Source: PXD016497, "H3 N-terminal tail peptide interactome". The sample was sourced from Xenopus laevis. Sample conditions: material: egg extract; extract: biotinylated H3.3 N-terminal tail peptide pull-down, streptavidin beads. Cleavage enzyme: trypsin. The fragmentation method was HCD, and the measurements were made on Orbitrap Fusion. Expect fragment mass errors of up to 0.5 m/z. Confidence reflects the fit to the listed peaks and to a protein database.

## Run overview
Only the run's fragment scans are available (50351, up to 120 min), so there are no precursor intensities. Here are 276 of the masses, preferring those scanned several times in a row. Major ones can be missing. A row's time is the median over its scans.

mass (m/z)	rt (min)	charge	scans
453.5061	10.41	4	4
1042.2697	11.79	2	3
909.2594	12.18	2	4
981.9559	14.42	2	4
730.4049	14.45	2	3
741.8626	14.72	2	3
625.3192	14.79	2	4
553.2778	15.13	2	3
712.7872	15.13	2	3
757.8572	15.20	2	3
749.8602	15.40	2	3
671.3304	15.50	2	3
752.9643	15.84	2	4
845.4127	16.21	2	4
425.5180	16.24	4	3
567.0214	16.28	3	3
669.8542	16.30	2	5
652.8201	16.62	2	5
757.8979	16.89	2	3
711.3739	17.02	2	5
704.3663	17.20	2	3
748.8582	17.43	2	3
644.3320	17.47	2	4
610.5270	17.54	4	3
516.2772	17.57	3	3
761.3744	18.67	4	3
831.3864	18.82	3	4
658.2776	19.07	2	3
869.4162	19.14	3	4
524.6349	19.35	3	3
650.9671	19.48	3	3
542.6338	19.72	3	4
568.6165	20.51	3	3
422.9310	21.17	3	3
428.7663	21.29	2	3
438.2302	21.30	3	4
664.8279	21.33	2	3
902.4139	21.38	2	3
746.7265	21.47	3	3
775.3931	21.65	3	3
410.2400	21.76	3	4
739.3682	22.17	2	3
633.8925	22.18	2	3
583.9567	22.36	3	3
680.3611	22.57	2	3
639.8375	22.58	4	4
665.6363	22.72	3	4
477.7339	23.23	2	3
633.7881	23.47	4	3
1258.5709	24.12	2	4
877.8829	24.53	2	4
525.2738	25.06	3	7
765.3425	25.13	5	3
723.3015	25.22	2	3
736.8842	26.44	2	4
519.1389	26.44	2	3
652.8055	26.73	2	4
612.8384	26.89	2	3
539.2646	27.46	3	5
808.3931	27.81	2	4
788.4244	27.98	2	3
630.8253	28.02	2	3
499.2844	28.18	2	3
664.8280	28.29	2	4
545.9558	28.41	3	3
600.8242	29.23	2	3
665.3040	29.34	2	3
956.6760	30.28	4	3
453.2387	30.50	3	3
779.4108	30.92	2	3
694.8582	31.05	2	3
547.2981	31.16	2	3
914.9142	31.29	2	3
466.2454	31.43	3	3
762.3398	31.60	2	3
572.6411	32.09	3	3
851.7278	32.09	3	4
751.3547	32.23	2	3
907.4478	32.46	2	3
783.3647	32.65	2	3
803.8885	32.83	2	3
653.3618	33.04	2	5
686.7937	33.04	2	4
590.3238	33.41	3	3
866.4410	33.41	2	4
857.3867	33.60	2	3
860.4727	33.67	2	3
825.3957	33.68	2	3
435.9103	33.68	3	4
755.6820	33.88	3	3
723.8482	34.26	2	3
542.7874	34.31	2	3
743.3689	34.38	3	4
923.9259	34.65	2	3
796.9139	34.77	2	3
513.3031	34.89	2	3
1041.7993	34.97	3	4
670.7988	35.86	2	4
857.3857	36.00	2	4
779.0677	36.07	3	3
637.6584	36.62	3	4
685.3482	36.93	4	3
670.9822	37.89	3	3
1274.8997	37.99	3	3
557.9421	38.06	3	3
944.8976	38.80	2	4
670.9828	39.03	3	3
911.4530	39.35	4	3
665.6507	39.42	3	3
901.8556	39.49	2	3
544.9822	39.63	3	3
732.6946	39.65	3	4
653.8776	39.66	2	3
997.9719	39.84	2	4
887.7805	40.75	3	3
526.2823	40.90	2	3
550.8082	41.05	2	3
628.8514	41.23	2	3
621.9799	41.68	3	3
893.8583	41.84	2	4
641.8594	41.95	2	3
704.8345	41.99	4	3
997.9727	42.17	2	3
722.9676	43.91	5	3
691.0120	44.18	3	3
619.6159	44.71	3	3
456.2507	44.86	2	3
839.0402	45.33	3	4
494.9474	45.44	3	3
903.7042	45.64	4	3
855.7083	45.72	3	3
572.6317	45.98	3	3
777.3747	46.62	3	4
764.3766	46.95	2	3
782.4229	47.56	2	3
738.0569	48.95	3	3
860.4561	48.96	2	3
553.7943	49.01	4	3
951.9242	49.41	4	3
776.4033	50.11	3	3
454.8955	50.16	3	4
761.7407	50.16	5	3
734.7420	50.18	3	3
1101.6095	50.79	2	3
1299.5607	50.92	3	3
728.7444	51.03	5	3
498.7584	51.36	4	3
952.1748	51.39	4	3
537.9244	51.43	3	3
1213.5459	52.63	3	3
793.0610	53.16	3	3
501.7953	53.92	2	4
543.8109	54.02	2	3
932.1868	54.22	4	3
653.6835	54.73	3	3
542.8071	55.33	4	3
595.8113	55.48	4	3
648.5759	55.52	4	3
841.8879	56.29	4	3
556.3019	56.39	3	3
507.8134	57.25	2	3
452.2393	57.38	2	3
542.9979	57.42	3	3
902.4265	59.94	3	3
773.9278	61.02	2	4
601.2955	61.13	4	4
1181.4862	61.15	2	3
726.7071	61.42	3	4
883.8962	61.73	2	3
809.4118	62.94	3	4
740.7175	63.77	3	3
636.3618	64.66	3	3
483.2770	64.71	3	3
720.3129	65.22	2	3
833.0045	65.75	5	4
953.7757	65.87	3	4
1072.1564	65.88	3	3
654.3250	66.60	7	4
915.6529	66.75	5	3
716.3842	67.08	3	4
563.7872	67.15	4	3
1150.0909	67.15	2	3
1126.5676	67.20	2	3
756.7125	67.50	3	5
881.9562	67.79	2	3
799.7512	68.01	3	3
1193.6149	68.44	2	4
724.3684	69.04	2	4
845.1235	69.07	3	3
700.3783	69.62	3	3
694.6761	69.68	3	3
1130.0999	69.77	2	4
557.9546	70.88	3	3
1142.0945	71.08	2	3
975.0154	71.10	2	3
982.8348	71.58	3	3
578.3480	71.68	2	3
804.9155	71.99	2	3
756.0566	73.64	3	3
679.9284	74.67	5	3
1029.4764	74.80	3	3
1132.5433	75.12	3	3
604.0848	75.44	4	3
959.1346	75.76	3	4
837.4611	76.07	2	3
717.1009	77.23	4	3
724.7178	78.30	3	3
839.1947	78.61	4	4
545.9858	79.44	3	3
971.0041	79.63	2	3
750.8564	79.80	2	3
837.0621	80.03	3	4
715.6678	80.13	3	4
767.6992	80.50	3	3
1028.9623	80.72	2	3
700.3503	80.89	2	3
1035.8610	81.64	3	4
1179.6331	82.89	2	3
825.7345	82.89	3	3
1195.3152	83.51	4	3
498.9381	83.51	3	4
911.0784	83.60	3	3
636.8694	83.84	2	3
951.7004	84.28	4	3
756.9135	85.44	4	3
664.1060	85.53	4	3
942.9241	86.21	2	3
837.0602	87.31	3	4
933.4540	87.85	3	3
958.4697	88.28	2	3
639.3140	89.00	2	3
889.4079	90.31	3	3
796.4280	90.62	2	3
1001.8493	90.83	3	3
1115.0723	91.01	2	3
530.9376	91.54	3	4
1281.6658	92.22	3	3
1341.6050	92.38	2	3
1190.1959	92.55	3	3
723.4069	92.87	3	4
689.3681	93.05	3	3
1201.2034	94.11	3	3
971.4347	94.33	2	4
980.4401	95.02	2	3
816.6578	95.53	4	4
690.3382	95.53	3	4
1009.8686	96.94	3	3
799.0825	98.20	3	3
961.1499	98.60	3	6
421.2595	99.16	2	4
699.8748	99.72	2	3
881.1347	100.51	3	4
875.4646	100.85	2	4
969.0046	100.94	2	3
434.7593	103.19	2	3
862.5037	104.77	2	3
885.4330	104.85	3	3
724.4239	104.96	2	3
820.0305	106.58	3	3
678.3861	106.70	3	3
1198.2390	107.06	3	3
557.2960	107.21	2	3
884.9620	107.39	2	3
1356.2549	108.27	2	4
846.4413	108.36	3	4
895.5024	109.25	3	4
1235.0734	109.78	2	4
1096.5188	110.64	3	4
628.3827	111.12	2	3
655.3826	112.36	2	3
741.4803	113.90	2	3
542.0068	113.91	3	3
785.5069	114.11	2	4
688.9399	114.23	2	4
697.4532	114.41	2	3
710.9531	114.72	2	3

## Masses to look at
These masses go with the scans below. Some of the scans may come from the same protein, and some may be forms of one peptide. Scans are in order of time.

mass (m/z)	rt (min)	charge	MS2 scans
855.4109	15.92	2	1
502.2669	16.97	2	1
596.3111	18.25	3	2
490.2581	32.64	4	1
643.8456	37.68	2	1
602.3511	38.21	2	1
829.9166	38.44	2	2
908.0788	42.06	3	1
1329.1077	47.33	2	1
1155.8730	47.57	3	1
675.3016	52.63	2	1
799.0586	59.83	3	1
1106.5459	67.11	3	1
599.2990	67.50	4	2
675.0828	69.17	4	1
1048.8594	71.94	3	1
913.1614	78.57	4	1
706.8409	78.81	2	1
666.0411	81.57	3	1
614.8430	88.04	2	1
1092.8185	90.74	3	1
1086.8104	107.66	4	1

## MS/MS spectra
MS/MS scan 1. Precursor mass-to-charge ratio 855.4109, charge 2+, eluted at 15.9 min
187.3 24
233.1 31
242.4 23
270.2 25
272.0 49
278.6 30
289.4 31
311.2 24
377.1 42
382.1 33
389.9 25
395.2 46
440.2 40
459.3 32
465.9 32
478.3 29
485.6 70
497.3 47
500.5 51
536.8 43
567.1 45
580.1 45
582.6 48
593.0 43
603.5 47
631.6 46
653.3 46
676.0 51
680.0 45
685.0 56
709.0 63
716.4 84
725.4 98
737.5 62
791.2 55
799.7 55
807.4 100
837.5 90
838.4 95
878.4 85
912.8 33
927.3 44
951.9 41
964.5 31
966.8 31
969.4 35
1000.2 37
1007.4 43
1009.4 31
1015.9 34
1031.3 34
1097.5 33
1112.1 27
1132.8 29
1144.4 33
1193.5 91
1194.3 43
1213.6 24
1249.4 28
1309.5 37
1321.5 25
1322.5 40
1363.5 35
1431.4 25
Putative peptide: no peptide assigned

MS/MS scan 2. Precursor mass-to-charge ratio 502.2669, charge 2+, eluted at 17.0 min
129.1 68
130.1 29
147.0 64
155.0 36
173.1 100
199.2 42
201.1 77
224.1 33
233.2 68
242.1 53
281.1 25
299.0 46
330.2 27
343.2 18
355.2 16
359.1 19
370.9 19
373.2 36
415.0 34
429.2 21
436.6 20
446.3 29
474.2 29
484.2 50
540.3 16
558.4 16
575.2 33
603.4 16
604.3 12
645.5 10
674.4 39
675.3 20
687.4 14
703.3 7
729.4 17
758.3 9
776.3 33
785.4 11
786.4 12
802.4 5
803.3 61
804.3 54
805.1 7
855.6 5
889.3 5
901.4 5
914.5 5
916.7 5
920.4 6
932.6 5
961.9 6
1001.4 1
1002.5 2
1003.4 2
Putative peptide: AEEVESIVK
Match probability: 0.98
Other possibilities: none in contention
Protein: inorganic diphosphatase (XELAEV_18034852mg, A0A974CEN2)
Ion assignments: 129.1 is y1-H2O, 147.0 is y1, 173.1 is a2, 201.1 is b2, 224.1 is y4++, 330.2 is b3, 429.2 is b4 or y4-NH3, 446.3 is y4, 575.2 is y5, 674.4 is y6, 675.3 is y6 M+1, 758.3 is b7, 785.4 is y7-H2O, 786.4 is y7-NH3, 803.3 is y7, 914.5 is y8-H2O, 932.6 is y8

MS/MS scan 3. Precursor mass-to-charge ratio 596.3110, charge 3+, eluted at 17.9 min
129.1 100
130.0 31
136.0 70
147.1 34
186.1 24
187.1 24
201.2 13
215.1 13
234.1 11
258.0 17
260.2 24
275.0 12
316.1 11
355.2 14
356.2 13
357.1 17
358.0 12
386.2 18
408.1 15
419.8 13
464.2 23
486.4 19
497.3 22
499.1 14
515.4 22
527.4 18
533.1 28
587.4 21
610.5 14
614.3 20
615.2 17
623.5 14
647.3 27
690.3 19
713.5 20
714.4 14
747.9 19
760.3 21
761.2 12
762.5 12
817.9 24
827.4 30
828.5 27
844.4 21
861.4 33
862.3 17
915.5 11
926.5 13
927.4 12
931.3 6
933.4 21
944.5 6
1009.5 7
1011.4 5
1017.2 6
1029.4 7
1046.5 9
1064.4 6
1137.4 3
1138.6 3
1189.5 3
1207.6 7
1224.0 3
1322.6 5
Putative peptide: KAVAEDVNVTLEDQQK
Match probability: 0.99
Other possibilities: none in contention
Protein: Prefoldin subunit 4 (pfdn4.L, A0A8J0TSG1)
Ion assignments: 129.1 is y1-H2O, 147.1 is y1, 275.0 is y2, 357.1 is b7++, 464.2 is b9++, 499.1 is b5, 587.4 is y10++, 614.3 is b6, 647.3 is y5, 713.5 is b7, 747.9 is b14-H2O++, 760.3 is y6, 761.2 is y6 M+1, 827.4 is b8, 844.4 is y7-NH3, 861.4 is y7, 862.3 is y7 M+1, 926.5 is b9, 1009.5 is b10-H2O

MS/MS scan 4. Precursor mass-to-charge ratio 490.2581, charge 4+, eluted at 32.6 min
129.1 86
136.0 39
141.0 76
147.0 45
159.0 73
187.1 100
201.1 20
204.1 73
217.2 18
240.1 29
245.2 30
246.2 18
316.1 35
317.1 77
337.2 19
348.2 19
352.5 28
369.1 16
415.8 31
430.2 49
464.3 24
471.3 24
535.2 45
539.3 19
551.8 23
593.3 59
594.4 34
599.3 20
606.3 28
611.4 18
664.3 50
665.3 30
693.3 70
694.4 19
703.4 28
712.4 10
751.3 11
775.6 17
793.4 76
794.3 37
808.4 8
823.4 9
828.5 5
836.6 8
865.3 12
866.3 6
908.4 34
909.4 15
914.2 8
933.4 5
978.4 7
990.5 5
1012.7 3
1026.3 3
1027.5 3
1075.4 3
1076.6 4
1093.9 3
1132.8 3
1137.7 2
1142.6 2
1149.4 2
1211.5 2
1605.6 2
Putative peptide: no reliable match

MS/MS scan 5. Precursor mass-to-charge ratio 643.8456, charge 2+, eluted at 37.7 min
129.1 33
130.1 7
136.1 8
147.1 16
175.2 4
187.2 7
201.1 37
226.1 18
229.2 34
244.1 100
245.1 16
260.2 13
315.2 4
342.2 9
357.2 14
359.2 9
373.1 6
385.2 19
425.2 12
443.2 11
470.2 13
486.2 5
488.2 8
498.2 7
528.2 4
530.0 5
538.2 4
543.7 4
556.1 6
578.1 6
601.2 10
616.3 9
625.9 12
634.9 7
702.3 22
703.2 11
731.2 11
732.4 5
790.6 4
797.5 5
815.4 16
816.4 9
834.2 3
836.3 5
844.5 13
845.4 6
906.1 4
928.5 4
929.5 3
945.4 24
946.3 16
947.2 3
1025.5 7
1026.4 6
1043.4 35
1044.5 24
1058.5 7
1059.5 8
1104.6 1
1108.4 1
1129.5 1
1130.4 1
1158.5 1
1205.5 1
Putative peptide: DLLTLDEKDPK
Match probability: 0.95
Other possibilities: none in contention
Protein: Small ribosomal subunit protein uS4 (rps9, Q7ZYU4)
Ion assignments: 129.1 is y1-H2O, 147.1 is y1, 201.1 is a2, 226.1 is y2-H2O, 229.2 is b2, 244.1 is y2, 342.2 is b3, 357.2 is y6-H2O++, 359.2 is y3, 425.2 is b4-H2O, 443.2 is b4, 470.2 is y4-NH3, 528.2 is a5, 530.0 is y9++, 538.2 is b5-H2O, 556.1 is b5, 616.3 is y5, 634.9 is parent-H2O++, 731.2 is y6, 844.5 is y7, 845.4 is y7 M+1, 945.4 is y8, 946.3 is y8 M+1, 1025.5 is b9-H2O, 1043.4 is b9, 1044.5 is b9 M+1, 1058.5 is y9

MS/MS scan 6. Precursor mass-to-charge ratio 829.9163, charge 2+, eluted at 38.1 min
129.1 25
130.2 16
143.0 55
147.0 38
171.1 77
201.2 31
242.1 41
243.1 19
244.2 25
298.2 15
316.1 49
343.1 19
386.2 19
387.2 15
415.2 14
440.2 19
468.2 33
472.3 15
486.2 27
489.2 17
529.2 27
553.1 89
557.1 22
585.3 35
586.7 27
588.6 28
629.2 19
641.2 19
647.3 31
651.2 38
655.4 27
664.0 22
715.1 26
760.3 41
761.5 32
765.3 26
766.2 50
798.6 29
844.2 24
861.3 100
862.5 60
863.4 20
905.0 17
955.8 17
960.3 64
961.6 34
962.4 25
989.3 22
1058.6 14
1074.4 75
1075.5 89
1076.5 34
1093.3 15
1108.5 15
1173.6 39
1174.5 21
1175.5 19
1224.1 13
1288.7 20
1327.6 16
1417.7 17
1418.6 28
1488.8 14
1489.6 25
Against scan 3, this peptide measures about 128.09 Da lighter. The peaks in common include scan 3's y1, y5, y6 and y7. Shifted by that mass: scan 3's b6 to 486.2 (b5 here), b7 to 585.3 (b6 here), b9 to 798.6 (b8 here).
Putative peptide: AVAEDVNVTLEDQQK
Match probability: 0.99
Other possibilities: none in contention
Protein: Prefoldin subunit 4 (pfdn4.L, A0A8J0TSG1)
Ion assignments: 129.1 is y1-H2O, 143.0 is a2, 147.0 is y1, 171.1 is b2, 242.1 is b3, 343.1 is a4, 386.2 is y3-NH3, 468.2 is b5-H2O, 486.2 is b5, 557.1 is a6, 585.3 is b6, 629.2 is y5-H2O, 647.3 is y5, 760.3 is y6, 798.6 is b8, 861.3 is y7, 862.5 is y7 M+1, 960.3 is y8, 1074.4 is y9, 1173.6 is y10, 1174.5 is y10 M+1, 1288.7 is y11, 1417.7 is y12, 1488.8 is y13

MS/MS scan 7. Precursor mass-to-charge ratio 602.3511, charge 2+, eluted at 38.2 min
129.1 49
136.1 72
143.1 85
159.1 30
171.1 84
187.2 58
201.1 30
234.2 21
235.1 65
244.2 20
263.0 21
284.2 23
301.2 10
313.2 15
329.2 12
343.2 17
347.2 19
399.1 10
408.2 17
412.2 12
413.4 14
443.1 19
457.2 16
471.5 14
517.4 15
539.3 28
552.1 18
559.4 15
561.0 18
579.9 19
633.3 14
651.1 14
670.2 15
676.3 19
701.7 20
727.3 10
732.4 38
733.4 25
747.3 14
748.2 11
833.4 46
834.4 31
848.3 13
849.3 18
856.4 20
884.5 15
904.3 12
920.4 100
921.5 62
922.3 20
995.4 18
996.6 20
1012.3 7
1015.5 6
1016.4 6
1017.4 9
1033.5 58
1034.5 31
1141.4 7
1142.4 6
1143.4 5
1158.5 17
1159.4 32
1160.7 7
Putative peptide: AVISTGNTLLSK
Match probability: 0.99
Other possibilities: none in contention
Protein: Nuclear factor 7, brain (Q92021)
Ion assignments: 129.1 is y1-H2O, 143.1 is a2, 171.1 is b2, 234.2 is y2, 284.2 is b3, 329.2 is y3-H2O or y6-H2O++, 343.2 is a4, 347.2 is y3, 517.4 is y10++, 727.3 is b8-NH3, 732.4 is y7, 833.4 is y8, 834.4 is y8 M+1, 920.4 is y9, 921.5 is y9 M+1, 1015.5 is y10-H2O, 1033.5 is y10, 1034.5 is y10 M+1

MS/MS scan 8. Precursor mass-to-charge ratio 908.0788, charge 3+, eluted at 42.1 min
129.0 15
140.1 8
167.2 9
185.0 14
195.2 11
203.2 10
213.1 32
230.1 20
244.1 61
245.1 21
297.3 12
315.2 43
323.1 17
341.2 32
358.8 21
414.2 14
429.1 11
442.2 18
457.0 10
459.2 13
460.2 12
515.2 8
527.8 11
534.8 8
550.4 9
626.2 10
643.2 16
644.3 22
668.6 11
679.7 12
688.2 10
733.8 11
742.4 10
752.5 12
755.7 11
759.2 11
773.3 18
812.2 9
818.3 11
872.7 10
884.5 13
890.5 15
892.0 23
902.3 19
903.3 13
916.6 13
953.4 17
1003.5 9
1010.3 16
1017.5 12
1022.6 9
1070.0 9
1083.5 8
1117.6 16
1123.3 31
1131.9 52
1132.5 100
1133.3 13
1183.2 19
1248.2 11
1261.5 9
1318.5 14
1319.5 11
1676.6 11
Putative peptide: ETQTPFLTKDNEGDEDEEETVAPK
Match probability: 0.99
Other possibilities: none in contention
Protein: a variant or close relative of Cytoplasmic dynein 1 intermediate chain 2 (dync1i2.L, A0A1L8EW87)
Ion assignments: 129.0 is y1-H2O, 213.1 is b2-H2O, 244.1 is y2, 315.2 is y3, 341.2 is b3-H2O, 414.2 is y4, 442.2 is b4-H2O, 515.2 is y5, 626.2 is y6-H2O, 644.3 is y6, 773.3 is y7, 953.4 is y17++, 1010.3 is y18++, 1017.5 is y9, 1083.5 is y19++, 1132.5 is y20++, 1261.5 is y11, 1318.5 is y12, 1319.5 is y12 M+1, 1676.6 is y15

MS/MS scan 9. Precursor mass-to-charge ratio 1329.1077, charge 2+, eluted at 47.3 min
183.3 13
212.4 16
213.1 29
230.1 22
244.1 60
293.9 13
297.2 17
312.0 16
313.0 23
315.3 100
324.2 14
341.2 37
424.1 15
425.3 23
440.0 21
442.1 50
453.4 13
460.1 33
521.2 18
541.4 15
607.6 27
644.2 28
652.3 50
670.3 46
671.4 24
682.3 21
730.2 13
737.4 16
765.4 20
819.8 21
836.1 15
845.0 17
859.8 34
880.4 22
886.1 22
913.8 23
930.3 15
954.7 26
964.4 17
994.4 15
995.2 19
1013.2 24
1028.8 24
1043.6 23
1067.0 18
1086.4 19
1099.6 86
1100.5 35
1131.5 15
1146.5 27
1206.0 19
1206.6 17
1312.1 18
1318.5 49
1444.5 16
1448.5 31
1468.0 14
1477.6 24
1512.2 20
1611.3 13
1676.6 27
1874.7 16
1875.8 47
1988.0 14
Putative peptide: ETQTPILAQNNEGDEDEEETVAPK
Match probability: 0.90
Other possibilities: none in contention
Protein: Cytoplasmic dynein 1 intermediate chain 2 (dync1i2.L, A0A1L8EW87)
Ion assignments: 213.1 is b2-H2O, 244.1 is y2, 297.2 is y3-H2O, 315.3 is y3, 341.2 is b3-H2O, 442.1 is b4-H2O, 460.1 is b4, 644.2 is y6, 652.3 is b6-H2O, 670.3 is b6, 671.4 is b6 M+1, 765.4 is b7-H2O, 964.4 is b9-H2O, 994.4 is y18++, 1099.6 is y20++, 1146.5 is y10, 1318.5 is y12, 1874.7 is y17, 1988.0 is y18

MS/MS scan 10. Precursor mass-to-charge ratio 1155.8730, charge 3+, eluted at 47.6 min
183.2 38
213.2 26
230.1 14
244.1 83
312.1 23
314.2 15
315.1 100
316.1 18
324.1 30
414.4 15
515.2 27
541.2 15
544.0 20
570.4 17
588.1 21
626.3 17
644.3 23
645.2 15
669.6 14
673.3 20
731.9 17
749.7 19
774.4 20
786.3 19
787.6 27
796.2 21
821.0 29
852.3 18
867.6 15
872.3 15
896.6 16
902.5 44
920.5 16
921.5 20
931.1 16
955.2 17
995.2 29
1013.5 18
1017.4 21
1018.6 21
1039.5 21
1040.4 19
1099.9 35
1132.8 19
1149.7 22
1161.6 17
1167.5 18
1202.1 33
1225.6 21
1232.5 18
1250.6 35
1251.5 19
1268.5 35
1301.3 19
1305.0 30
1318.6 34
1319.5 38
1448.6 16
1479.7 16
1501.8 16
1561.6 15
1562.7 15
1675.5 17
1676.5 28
Compared with scan 9, the neutral mass is about 808.40 Da heavier. Recurring here: that scan's y2, y3, y6, y12 and y20++. Moved by the same mass: scan 9's b4 to 1268.5 (b11 here).
Putative peptide: ETVSYTKETQTPILAQNNEGDEDEEETVAPK
Match probability: 0.90
Other possibilities: none in contention
Protein: Cytoplasmic dynein 1 intermediate chain 2 (dync1i2.L, A0A1L8EW87)
Ion assignments: 244.1 is y2, 312.1 is b3-H2O, 315.1 is y3, 515.2 is y5, 626.3 is y6-H2O, 644.3 is y6, 902.5 is y8 or y16++, 1017.4 is y9, 1039.5 is b9, 1099.9 is y20++, 1167.5 is b10, 1250.6 is b11-H2O, 1268.5 is b11, 1318.6 is y12, 1561.6 is y14, 1562.7 is y14 M+1, 1675.5 is y15

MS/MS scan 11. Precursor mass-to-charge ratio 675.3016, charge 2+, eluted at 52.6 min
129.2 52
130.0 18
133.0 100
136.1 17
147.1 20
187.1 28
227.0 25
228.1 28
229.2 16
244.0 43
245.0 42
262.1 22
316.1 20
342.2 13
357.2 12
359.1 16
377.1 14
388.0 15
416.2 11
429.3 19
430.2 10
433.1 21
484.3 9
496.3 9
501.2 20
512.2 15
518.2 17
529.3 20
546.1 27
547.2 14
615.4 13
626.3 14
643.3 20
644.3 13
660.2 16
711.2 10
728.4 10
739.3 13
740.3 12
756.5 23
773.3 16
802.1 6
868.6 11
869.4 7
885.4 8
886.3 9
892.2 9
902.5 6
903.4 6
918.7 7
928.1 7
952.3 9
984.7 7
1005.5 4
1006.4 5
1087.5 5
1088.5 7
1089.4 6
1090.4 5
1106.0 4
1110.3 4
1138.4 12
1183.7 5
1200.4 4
Putative peptide: FGNNINLEADEN
Match probability: 0.99
Other possibilities: none in contention
Protein: Prefoldin subunit 4 (pfdn4.L, A0A8J0TSG1)
Ion assignments: 133.0 is y1, 187.1 is b2-H2O, 244.0 is y2-H2O, 262.1 is y2, 359.1 is y3-H2O, 377.1 is y3, 416.2 is b4-NH3, 433.1 is b4, 518.2 is a5, 529.3 is b5-NH3, 546.1 is b5, 643.3 is b6-NH3, 660.2 is b6, 773.3 is b7, 885.4 is b8-NH3, 902.5 is b8, 1088.5 is b10, 1089.4 is b10 M+1, 1200.4 is b11-NH3

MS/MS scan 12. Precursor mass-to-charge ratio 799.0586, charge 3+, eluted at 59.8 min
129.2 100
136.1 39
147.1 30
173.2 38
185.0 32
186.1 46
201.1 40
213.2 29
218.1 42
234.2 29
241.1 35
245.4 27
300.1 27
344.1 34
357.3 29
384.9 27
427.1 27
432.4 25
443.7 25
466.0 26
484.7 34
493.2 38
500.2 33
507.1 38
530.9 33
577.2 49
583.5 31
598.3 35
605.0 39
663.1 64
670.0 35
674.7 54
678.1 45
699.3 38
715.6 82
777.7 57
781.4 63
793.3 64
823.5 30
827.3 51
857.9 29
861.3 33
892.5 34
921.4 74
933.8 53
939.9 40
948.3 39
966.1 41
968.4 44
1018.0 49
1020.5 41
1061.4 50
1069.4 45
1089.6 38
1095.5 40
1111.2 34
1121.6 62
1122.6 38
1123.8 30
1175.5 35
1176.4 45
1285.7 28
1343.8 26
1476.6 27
Putative peptide: KVEGGEINCMNVTVQESPFVSK
Match probability: 0.99
Other possibilities: none in contention
Protein: inorganic diphosphatase (XELAEV_18034852mg, A0A974CEN2)
Ion assignments: 147.1 is y1, 234.2 is y2, 357.3 is b7++ or b3, 466.0 is b9++, 577.2 is y5, 793.3 is y7, 827.3 is b8, 857.9 is b16-NH3++ or b16-H2O++, 921.4 is y8, 1020.5 is y9, 1061.4 is b10, 1121.6 is y10, 1122.6 is y10 M+1, 1175.5 is b11

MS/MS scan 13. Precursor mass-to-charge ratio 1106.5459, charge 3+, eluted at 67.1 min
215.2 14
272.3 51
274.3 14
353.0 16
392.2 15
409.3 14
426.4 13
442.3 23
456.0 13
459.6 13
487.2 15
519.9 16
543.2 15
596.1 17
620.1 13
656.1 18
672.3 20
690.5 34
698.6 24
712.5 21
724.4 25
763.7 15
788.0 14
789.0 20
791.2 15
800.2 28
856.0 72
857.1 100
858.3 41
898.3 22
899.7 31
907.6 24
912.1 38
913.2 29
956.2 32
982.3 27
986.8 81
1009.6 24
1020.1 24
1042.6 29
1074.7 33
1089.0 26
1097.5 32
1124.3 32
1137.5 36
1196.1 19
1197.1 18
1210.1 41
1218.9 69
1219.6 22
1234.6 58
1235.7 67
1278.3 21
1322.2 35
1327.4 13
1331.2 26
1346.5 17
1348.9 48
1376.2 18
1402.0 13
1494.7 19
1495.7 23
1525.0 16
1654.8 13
Putative peptide: WTHSGREIAVGNSEGEIFIYDVGEQTAVPR
Match probability: 0.99
Other possibilities: none in contention
Protein: Cytoplasmic dynein 1 intermediate chain 2 (dync1i2.L, A0A1L8EW87)
Ion assignments: 272.3 is y2 or y5++, 442.3 is y4, 519.9 is b9++, 543.2 is y5, 698.6 is b13++, 791.2 is b15++, 800.2 is y7, 856.0 is b16++, 857.1 is y8, 858.3 is y8 M+1, 912.1 is b17++, 956.2 is y9, 1042.6 is b19++, 1124.3 is b20++, 1137.5 is b10, 1234.6 is y11, 1494.7 is y13

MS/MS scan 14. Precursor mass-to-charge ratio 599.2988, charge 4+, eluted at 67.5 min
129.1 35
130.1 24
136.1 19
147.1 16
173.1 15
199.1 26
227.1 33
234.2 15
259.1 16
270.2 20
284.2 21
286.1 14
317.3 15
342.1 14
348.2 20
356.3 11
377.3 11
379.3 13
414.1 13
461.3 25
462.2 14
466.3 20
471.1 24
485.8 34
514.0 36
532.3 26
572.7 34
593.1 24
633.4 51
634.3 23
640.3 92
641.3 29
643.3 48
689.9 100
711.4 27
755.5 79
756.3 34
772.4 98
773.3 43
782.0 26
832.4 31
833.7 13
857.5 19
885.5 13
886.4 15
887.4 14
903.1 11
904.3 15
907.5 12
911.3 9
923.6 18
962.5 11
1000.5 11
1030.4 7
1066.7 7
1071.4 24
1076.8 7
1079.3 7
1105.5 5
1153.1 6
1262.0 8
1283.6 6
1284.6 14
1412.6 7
Putative peptide: RFPIEEIPEDEQEAAGWLHK
Match probability: 0.99
Other possibilities: none in contention
Protein: 1-acylglycerol-3-phosphate O-acyltransferase 3 S homeolog (agpat3.S, Q66J57)
Ion assignments: 129.1 is a1 or y1-H2O, 147.1 is y1, 199.1 is y3++, 284.2 is y2, 286.1 is b2-H2O, 356.3 is y6++, 379.3 is y3-H2O, 514.0 is b4, 633.4 is y11-H2O++, 640.3 is y5, 641.3 is y5 M+1, 643.3 is b5, 711.4 is y6, 755.5 is y13++, 772.4 is b6, 773.3 is b6 M+1, 857.5 is a7, 885.5 is b7, 911.3 is y8, 1283.6 is y11, 1412.6 is y12

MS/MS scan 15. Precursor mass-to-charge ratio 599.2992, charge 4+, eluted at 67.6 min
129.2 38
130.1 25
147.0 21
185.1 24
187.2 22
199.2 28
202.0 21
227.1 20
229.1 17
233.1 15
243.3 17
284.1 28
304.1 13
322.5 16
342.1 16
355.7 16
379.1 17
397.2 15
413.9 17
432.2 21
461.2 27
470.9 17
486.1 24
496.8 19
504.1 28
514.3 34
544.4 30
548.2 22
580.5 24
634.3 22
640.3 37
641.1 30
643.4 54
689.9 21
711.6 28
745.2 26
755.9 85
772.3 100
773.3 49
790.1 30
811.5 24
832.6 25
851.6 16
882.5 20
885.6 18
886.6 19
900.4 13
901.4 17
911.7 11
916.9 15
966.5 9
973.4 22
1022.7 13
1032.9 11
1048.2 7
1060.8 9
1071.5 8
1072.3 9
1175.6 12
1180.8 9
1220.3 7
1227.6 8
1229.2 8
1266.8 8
The same precursor as scan 14 and at about the same time. Shared peaks include scan 14's b4, b5, b6, b7, y1, y2, y3++ and y5.
Putative peptide: RFPIEEIPEDEQEAAGWLHK
Match probability: 0.99
Other possibilities: none in contention
Protein: 1-acylglycerol-3-phosphate O-acyltransferase 3 S homeolog (agpat3.S, Q66J57)
Ion assignments: 129.2 is a1, 147.0 is y1, 199.2 is y3++, 284.1 is y2, 304.1 is b2, 397.2 is y3, 504.1 is y13+++, 514.3 is b4, 640.3 is y5, 643.4 is b5, 772.3 is b6, 773.3 is b6 M+1, 885.6 is b7

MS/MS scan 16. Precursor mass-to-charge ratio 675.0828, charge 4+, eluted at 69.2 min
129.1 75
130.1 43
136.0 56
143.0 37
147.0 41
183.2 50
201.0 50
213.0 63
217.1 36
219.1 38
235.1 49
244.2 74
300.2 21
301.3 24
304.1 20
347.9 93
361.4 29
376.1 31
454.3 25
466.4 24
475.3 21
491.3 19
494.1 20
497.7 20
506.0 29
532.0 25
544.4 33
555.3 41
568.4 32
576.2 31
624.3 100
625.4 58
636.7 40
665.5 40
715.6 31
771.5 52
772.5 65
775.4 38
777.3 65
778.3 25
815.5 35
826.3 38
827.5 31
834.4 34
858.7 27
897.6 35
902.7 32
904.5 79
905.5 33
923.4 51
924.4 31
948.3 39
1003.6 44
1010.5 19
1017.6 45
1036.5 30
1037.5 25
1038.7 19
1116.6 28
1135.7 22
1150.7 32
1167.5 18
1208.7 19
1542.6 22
Putative peptide: AAQKPQPIFSSPDYMLFDHEFTK
Match probability: 0.99
Other possibilities: none in contention
Protein: General vesicular transport factor p115 (uso1.L, A0A1L8HV92)
Ion assignments: 129.1 is y1-H2O, 136.0 is Y immonium, 143.0 is b2, 147.0 is y1, 361.4 is b7++, 491.3 is b9++, 624.3 is b6, 815.5 is y13++, 834.4 is b8, 858.7 is y14++, 923.4 is y7, 924.4 is y7 M+1, 1036.5 is y8, 1167.5 is y9, 1542.6 is y12

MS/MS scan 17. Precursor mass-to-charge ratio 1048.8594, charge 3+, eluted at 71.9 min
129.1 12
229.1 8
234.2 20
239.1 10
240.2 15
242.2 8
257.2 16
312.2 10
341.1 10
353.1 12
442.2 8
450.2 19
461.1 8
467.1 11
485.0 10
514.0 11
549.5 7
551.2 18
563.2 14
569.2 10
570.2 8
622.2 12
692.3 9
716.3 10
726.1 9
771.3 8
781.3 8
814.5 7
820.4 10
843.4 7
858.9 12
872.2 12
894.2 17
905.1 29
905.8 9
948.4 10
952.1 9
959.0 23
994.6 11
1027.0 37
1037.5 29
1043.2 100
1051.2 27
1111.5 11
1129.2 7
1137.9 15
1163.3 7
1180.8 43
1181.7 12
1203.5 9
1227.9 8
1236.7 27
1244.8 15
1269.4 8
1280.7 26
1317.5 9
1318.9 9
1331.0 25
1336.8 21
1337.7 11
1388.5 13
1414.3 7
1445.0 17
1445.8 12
Putative peptide: QQLDTAQSTAAILQDENQQLKQELSESK
Match probability: 0.99
Other possibilities: none in contention
Protein: General vesicular transport factor p115 (uso1.L, A0A1L8HV92)
Ion assignments: 129.1 is y1-H2O or b2++, 229.1 is a2, 234.2 is y2, 239.1 is b2-H2O, 240.2 is b2-NH3, 257.2 is b2, 353.1 is b3-NH3, 450.2 is y4, 563.2 is y5, 569.2 is b5-NH3, 692.3 is y6, 716.3 is y12++, 820.4 is y7, 948.4 is y8, 959.0 is y16++, 1051.2 is y18++, 1163.3 is b21++, 1180.8 is y21++, 1244.8 is y22++, 1317.5 is y11, 1331.0 is y24++, 1388.5 is y25++, 1445.0 is y26++

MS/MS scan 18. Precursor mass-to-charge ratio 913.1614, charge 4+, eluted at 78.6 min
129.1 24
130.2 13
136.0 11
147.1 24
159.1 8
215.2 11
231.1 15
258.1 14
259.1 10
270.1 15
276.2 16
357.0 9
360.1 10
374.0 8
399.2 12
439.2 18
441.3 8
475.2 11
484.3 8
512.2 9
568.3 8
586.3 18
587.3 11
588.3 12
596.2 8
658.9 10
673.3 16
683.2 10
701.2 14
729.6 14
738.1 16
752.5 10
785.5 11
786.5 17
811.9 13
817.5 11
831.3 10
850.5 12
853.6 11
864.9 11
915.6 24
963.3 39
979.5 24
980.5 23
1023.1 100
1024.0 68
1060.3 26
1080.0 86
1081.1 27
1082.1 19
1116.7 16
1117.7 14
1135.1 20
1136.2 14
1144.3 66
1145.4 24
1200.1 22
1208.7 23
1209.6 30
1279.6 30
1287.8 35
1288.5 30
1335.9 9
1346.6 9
Putative peptide: MNKTEDDELGTEELSEEELRQITEEDFYEK
Match probability: 0.99
Other possibilities: none in contention
Protein: DNA replication licensing factor mcm7-B (mcm7-b, Q7ZXB1)
Ion assignments: 129.1 is y1-H2O, 136.0 is Y immonium, 147.1 is y1, 258.1 is y2-H2O, 276.2 is y2, 360.1 is b6++, 374.0 is b3, 439.2 is y3, 475.2 is b4, 586.3 is y4, 701.2 is y5 or b6-H2O, 850.5 is y13++, 963.3 is b8, 979.5 is y15++, 1023.1 is y16++, 1060.3 is y8, 1080.0 is y17++, 1144.3 is y18++, 1208.7 is y19++, 1287.8 is y21++, 1346.6 is b23++ or b12-NH3

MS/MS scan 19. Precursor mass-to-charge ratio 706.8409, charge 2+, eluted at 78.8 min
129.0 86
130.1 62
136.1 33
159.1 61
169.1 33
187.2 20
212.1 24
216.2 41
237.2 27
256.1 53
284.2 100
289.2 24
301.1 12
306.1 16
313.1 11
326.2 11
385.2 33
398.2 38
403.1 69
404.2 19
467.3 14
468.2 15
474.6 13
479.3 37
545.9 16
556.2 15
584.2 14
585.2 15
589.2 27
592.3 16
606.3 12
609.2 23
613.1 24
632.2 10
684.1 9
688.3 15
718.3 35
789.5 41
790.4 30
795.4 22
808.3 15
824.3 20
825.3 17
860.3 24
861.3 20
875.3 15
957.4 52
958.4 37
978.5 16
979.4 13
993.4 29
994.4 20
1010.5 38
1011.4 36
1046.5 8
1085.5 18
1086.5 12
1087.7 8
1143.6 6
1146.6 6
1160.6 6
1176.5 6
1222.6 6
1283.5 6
Putative peptide: SKPNPWNWPWT
Match probability: 0.80
Other possibilities: none in contention
Protein: ATP synthase protein 8 (mt-atp8, P03931), if the peptide is right
Ion assignments: 159.1 is W immonium, 216.2 is b2, 306.1 is y2, 313.1 is b3, 403.1 is y3, 404.2 is y3 M+1, 589.2 is y4, 824.3 is b7, 993.4 is b8-NH3, 994.4 is b8-NH3 M+1, 1010.5 is b8

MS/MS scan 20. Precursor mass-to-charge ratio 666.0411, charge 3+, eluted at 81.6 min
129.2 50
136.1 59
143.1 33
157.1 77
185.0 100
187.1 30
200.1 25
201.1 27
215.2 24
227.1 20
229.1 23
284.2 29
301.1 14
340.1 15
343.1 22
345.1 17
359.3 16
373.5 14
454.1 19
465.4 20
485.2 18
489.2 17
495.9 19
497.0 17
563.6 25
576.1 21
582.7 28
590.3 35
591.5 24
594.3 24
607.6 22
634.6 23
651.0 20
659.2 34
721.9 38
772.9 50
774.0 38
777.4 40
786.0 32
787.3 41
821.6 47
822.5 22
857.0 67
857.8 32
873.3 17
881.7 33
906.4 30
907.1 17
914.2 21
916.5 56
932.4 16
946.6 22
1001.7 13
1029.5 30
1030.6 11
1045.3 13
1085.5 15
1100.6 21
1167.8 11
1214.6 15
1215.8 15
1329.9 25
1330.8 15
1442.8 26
Putative peptide: ALVAAQLDNAIEKELLER
Match probability: 0.99
Other possibilities: none in contention
Protein: Protein MAK16 homolog A (mak16-a, Q66L33) (or a close relative)
Ion assignments: 157.1 is a2 or y1-H2O, 185.0 is b2, 284.2 is b3, 607.6 is y10++, 659.2 is y5, 721.9 is y12++, 786.0 is y13++, 787.3 is y6, 821.6 is y14++, 857.0 is y15++, 906.4 is y16++, 916.5 is y7, 1029.5 is y8, 1030.6 is y8 M+1, 1100.6 is y9, 1214.6 is y10, 1442.8 is y12

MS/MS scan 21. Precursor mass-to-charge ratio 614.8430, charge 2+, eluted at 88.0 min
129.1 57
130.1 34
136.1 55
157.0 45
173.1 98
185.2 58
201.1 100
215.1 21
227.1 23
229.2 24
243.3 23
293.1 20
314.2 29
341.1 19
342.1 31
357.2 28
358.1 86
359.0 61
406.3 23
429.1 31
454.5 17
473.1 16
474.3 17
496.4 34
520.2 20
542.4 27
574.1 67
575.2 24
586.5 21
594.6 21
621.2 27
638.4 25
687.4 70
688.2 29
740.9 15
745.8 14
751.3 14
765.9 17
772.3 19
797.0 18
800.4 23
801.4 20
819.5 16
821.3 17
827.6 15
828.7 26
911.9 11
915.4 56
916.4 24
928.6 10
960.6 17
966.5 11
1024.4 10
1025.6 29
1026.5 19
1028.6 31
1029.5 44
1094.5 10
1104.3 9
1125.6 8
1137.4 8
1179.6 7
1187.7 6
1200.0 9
Putative peptide: SLLDILTDPNK
Match probability: 0.99
Other possibilities: none in contention
Protein: Mediator of RNA polymerase II transcription subunit 15 (med15, Q6NS15)
Ion assignments: 129.1 is y1-H2O, 173.1 is a2, 201.1 is b2, 314.2 is b3, 341.1 is y3-NH3, 358.1 is y3, 429.1 is b4, 473.1 is y4, 542.4 is b5, 574.1 is y5, 575.2 is y5 M+1, 687.4 is y6, 688.2 is y6 M+1, 800.4 is y7, 915.4 is y8, 916.4 is y8 M+1, 1028.6 is y9

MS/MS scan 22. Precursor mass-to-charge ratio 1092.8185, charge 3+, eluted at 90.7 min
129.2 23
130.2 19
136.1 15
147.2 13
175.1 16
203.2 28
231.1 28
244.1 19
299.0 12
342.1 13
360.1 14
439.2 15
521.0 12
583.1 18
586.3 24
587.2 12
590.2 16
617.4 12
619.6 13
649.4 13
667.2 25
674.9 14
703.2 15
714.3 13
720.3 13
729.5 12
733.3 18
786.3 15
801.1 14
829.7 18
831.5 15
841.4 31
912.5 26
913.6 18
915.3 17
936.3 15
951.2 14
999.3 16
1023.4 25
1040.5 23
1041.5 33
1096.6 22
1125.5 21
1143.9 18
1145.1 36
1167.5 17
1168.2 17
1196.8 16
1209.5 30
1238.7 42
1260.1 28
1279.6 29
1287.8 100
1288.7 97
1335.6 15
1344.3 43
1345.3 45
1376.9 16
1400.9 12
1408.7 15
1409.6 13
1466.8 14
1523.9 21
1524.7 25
Relative to scan 18, this peptide measures about 373.18 Da lighter. Recurring here: scan 18's y1, y3, y4, y16++, y18++ and y21++. Shifted by that mass: scan 18's b8 to 590.2 (b5 here).
Putative peptide: TEDDELGTEELSEEELRQITEEDFYEK
Match probability: 0.99
Other possibilities: none in contention
Protein: DNA replication licensing factor mcm7-B (mcm7-b, Q7ZXB1)
Ion assignments: 129.2 is y1-H2O, 136.1 is Y immonium, 147.2 is y1, 203.2 is a2, 231.1 is b2, 439.2 is y3, 586.3 is y4, 587.2 is y4 M+1, 590.2 is b5, 703.2 is b6, 729.5 is y11++, 841.4 is y13-H2O++, 915.3 is y14++, 1023.4 is y16++, 1143.9 is y18++, 1287.8 is y21++, 1344.3 is y22++, 1408.7 is y23++, 1523.9 is y25++

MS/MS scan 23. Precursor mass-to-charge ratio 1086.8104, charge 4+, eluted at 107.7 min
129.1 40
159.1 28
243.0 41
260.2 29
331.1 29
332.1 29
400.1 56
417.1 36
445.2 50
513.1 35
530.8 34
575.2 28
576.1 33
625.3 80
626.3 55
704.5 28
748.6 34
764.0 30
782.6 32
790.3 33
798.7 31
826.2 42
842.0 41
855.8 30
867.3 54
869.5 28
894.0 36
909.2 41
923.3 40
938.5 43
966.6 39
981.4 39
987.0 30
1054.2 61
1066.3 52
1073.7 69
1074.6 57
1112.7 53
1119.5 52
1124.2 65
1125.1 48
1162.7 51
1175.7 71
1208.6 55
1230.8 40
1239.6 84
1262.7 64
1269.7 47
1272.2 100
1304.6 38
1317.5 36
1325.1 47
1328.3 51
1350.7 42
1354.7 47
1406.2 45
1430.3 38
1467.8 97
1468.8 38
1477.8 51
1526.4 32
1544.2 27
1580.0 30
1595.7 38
Putative peptide: LLDIITEEGNSDGGIVVEDCLLLIQSLLKHNNSNQNFFK at M+1
Match probability: 0.30
Other possibilities: none in contention
Protein: General vesicular transport factor p115 (uso1.L, A0A1L8HV92), if the peptide is right
Ion assignments: 129.1 is y1-H2O, 1112.7 is y9, 1580.0 is y28++

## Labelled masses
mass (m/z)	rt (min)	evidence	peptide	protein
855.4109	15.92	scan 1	unassigned	-
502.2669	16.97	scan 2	AEEVESIVK	inorganic diphosphatase (A0A974CEN2)
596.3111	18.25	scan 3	KAVAEDVNVTLEDQQK	pfdn4.L
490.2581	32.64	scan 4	unassigned	-
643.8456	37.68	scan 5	DLLTLDEKDPK	rps9
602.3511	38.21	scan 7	AVISTGNTLLSK	Nuclear factor 7, brain (Q92021)
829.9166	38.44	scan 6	AVAEDVNVTLEDQQK	pfdn4.L
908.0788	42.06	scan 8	ETQTPFLTKDNEGDEDEEETVAPK	a variant or close relative of dync1i2.L
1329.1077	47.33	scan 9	ETQTPILAQNNEGDEDEEETVAPK	dync1i2.L
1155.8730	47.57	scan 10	ETVSYTKETQTPILAQNNEGDEDEEETVAPK	dync1i2.L
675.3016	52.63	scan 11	FGNNINLEADEN	pfdn4.L
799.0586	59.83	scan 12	KVEGGEINCMNVTVQESPFVSK	inorganic diphosphatase (A0A974CEN2)
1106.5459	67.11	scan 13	WTHSGREIAVGNSEGEIFIYDVGEQTAVPR	dync1i2.L
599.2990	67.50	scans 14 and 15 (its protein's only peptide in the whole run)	RFPIEEIPEDEQEAAGWLHK	agpat3.S (rests on one peptide)
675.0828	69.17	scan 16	AAQKPQPIFSSPDYMLFDHEFTK	uso1.L
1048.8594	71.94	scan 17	QQLDTAQSTAAILQDENQQLKQELSESK	uso1.L
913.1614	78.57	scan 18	MNKTEDDELGTEELSEEELRQITEEDFYEK	mcm7-b
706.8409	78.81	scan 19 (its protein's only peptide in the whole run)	SKPNPWNWPWT (uncertain)	mt-atp8, if the peptide is right (rests on one peptide)
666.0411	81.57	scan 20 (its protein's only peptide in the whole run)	ALVAAQLDNAIEKELLER	mak16-a (or a close relative) (rests on one peptide)
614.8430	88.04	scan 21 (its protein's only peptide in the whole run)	SLLDILTDPNK	med15 (rests on one peptide)
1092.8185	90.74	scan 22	TEDDELGTEELSEEELRQITEEDFYEK	mcm7-b
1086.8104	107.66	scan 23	LLDIITEEGNSDGGIVVEDCLLLIQSLLKHNNSNQNFFK at M+1 (only a guess)	uso1.L, if the peptide is right

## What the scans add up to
- Scans 2 and 12: 2 peptides of inorganic diphosphatase (XELAEV_18034852mg, A0A974CEN2). These scans cover residues 235-265 of its 289 residues.
- Scans 3, 6 and 11: 3 peptides of Prefoldin subunit 4 (pfdn4.L, A0A8J0TSG1). These scans cover residues 7-22 and 122-133 of its 133 residues.
- Scans 8, 9, 10 and 13: 4 peptides of Cytoplasmic dynein 1 intermediate chain 2 (dync1i2.L, A0A1L8EW87) or of its close relatives.
- Scans 16 and 17: 2 peptides of General vesicular transport factor p115 (uso1.L, A0A1L8HV92). These scans cover residues 602-624 and 876-903 of its 966 residues. Scan 23 may belong here too.
- Scans 18 and 22: 2 peptides of DNA replication licensing factor mcm7-B (mcm7-b, Q7ZXB1). These scans cover residues 305-334 of its 720 residues.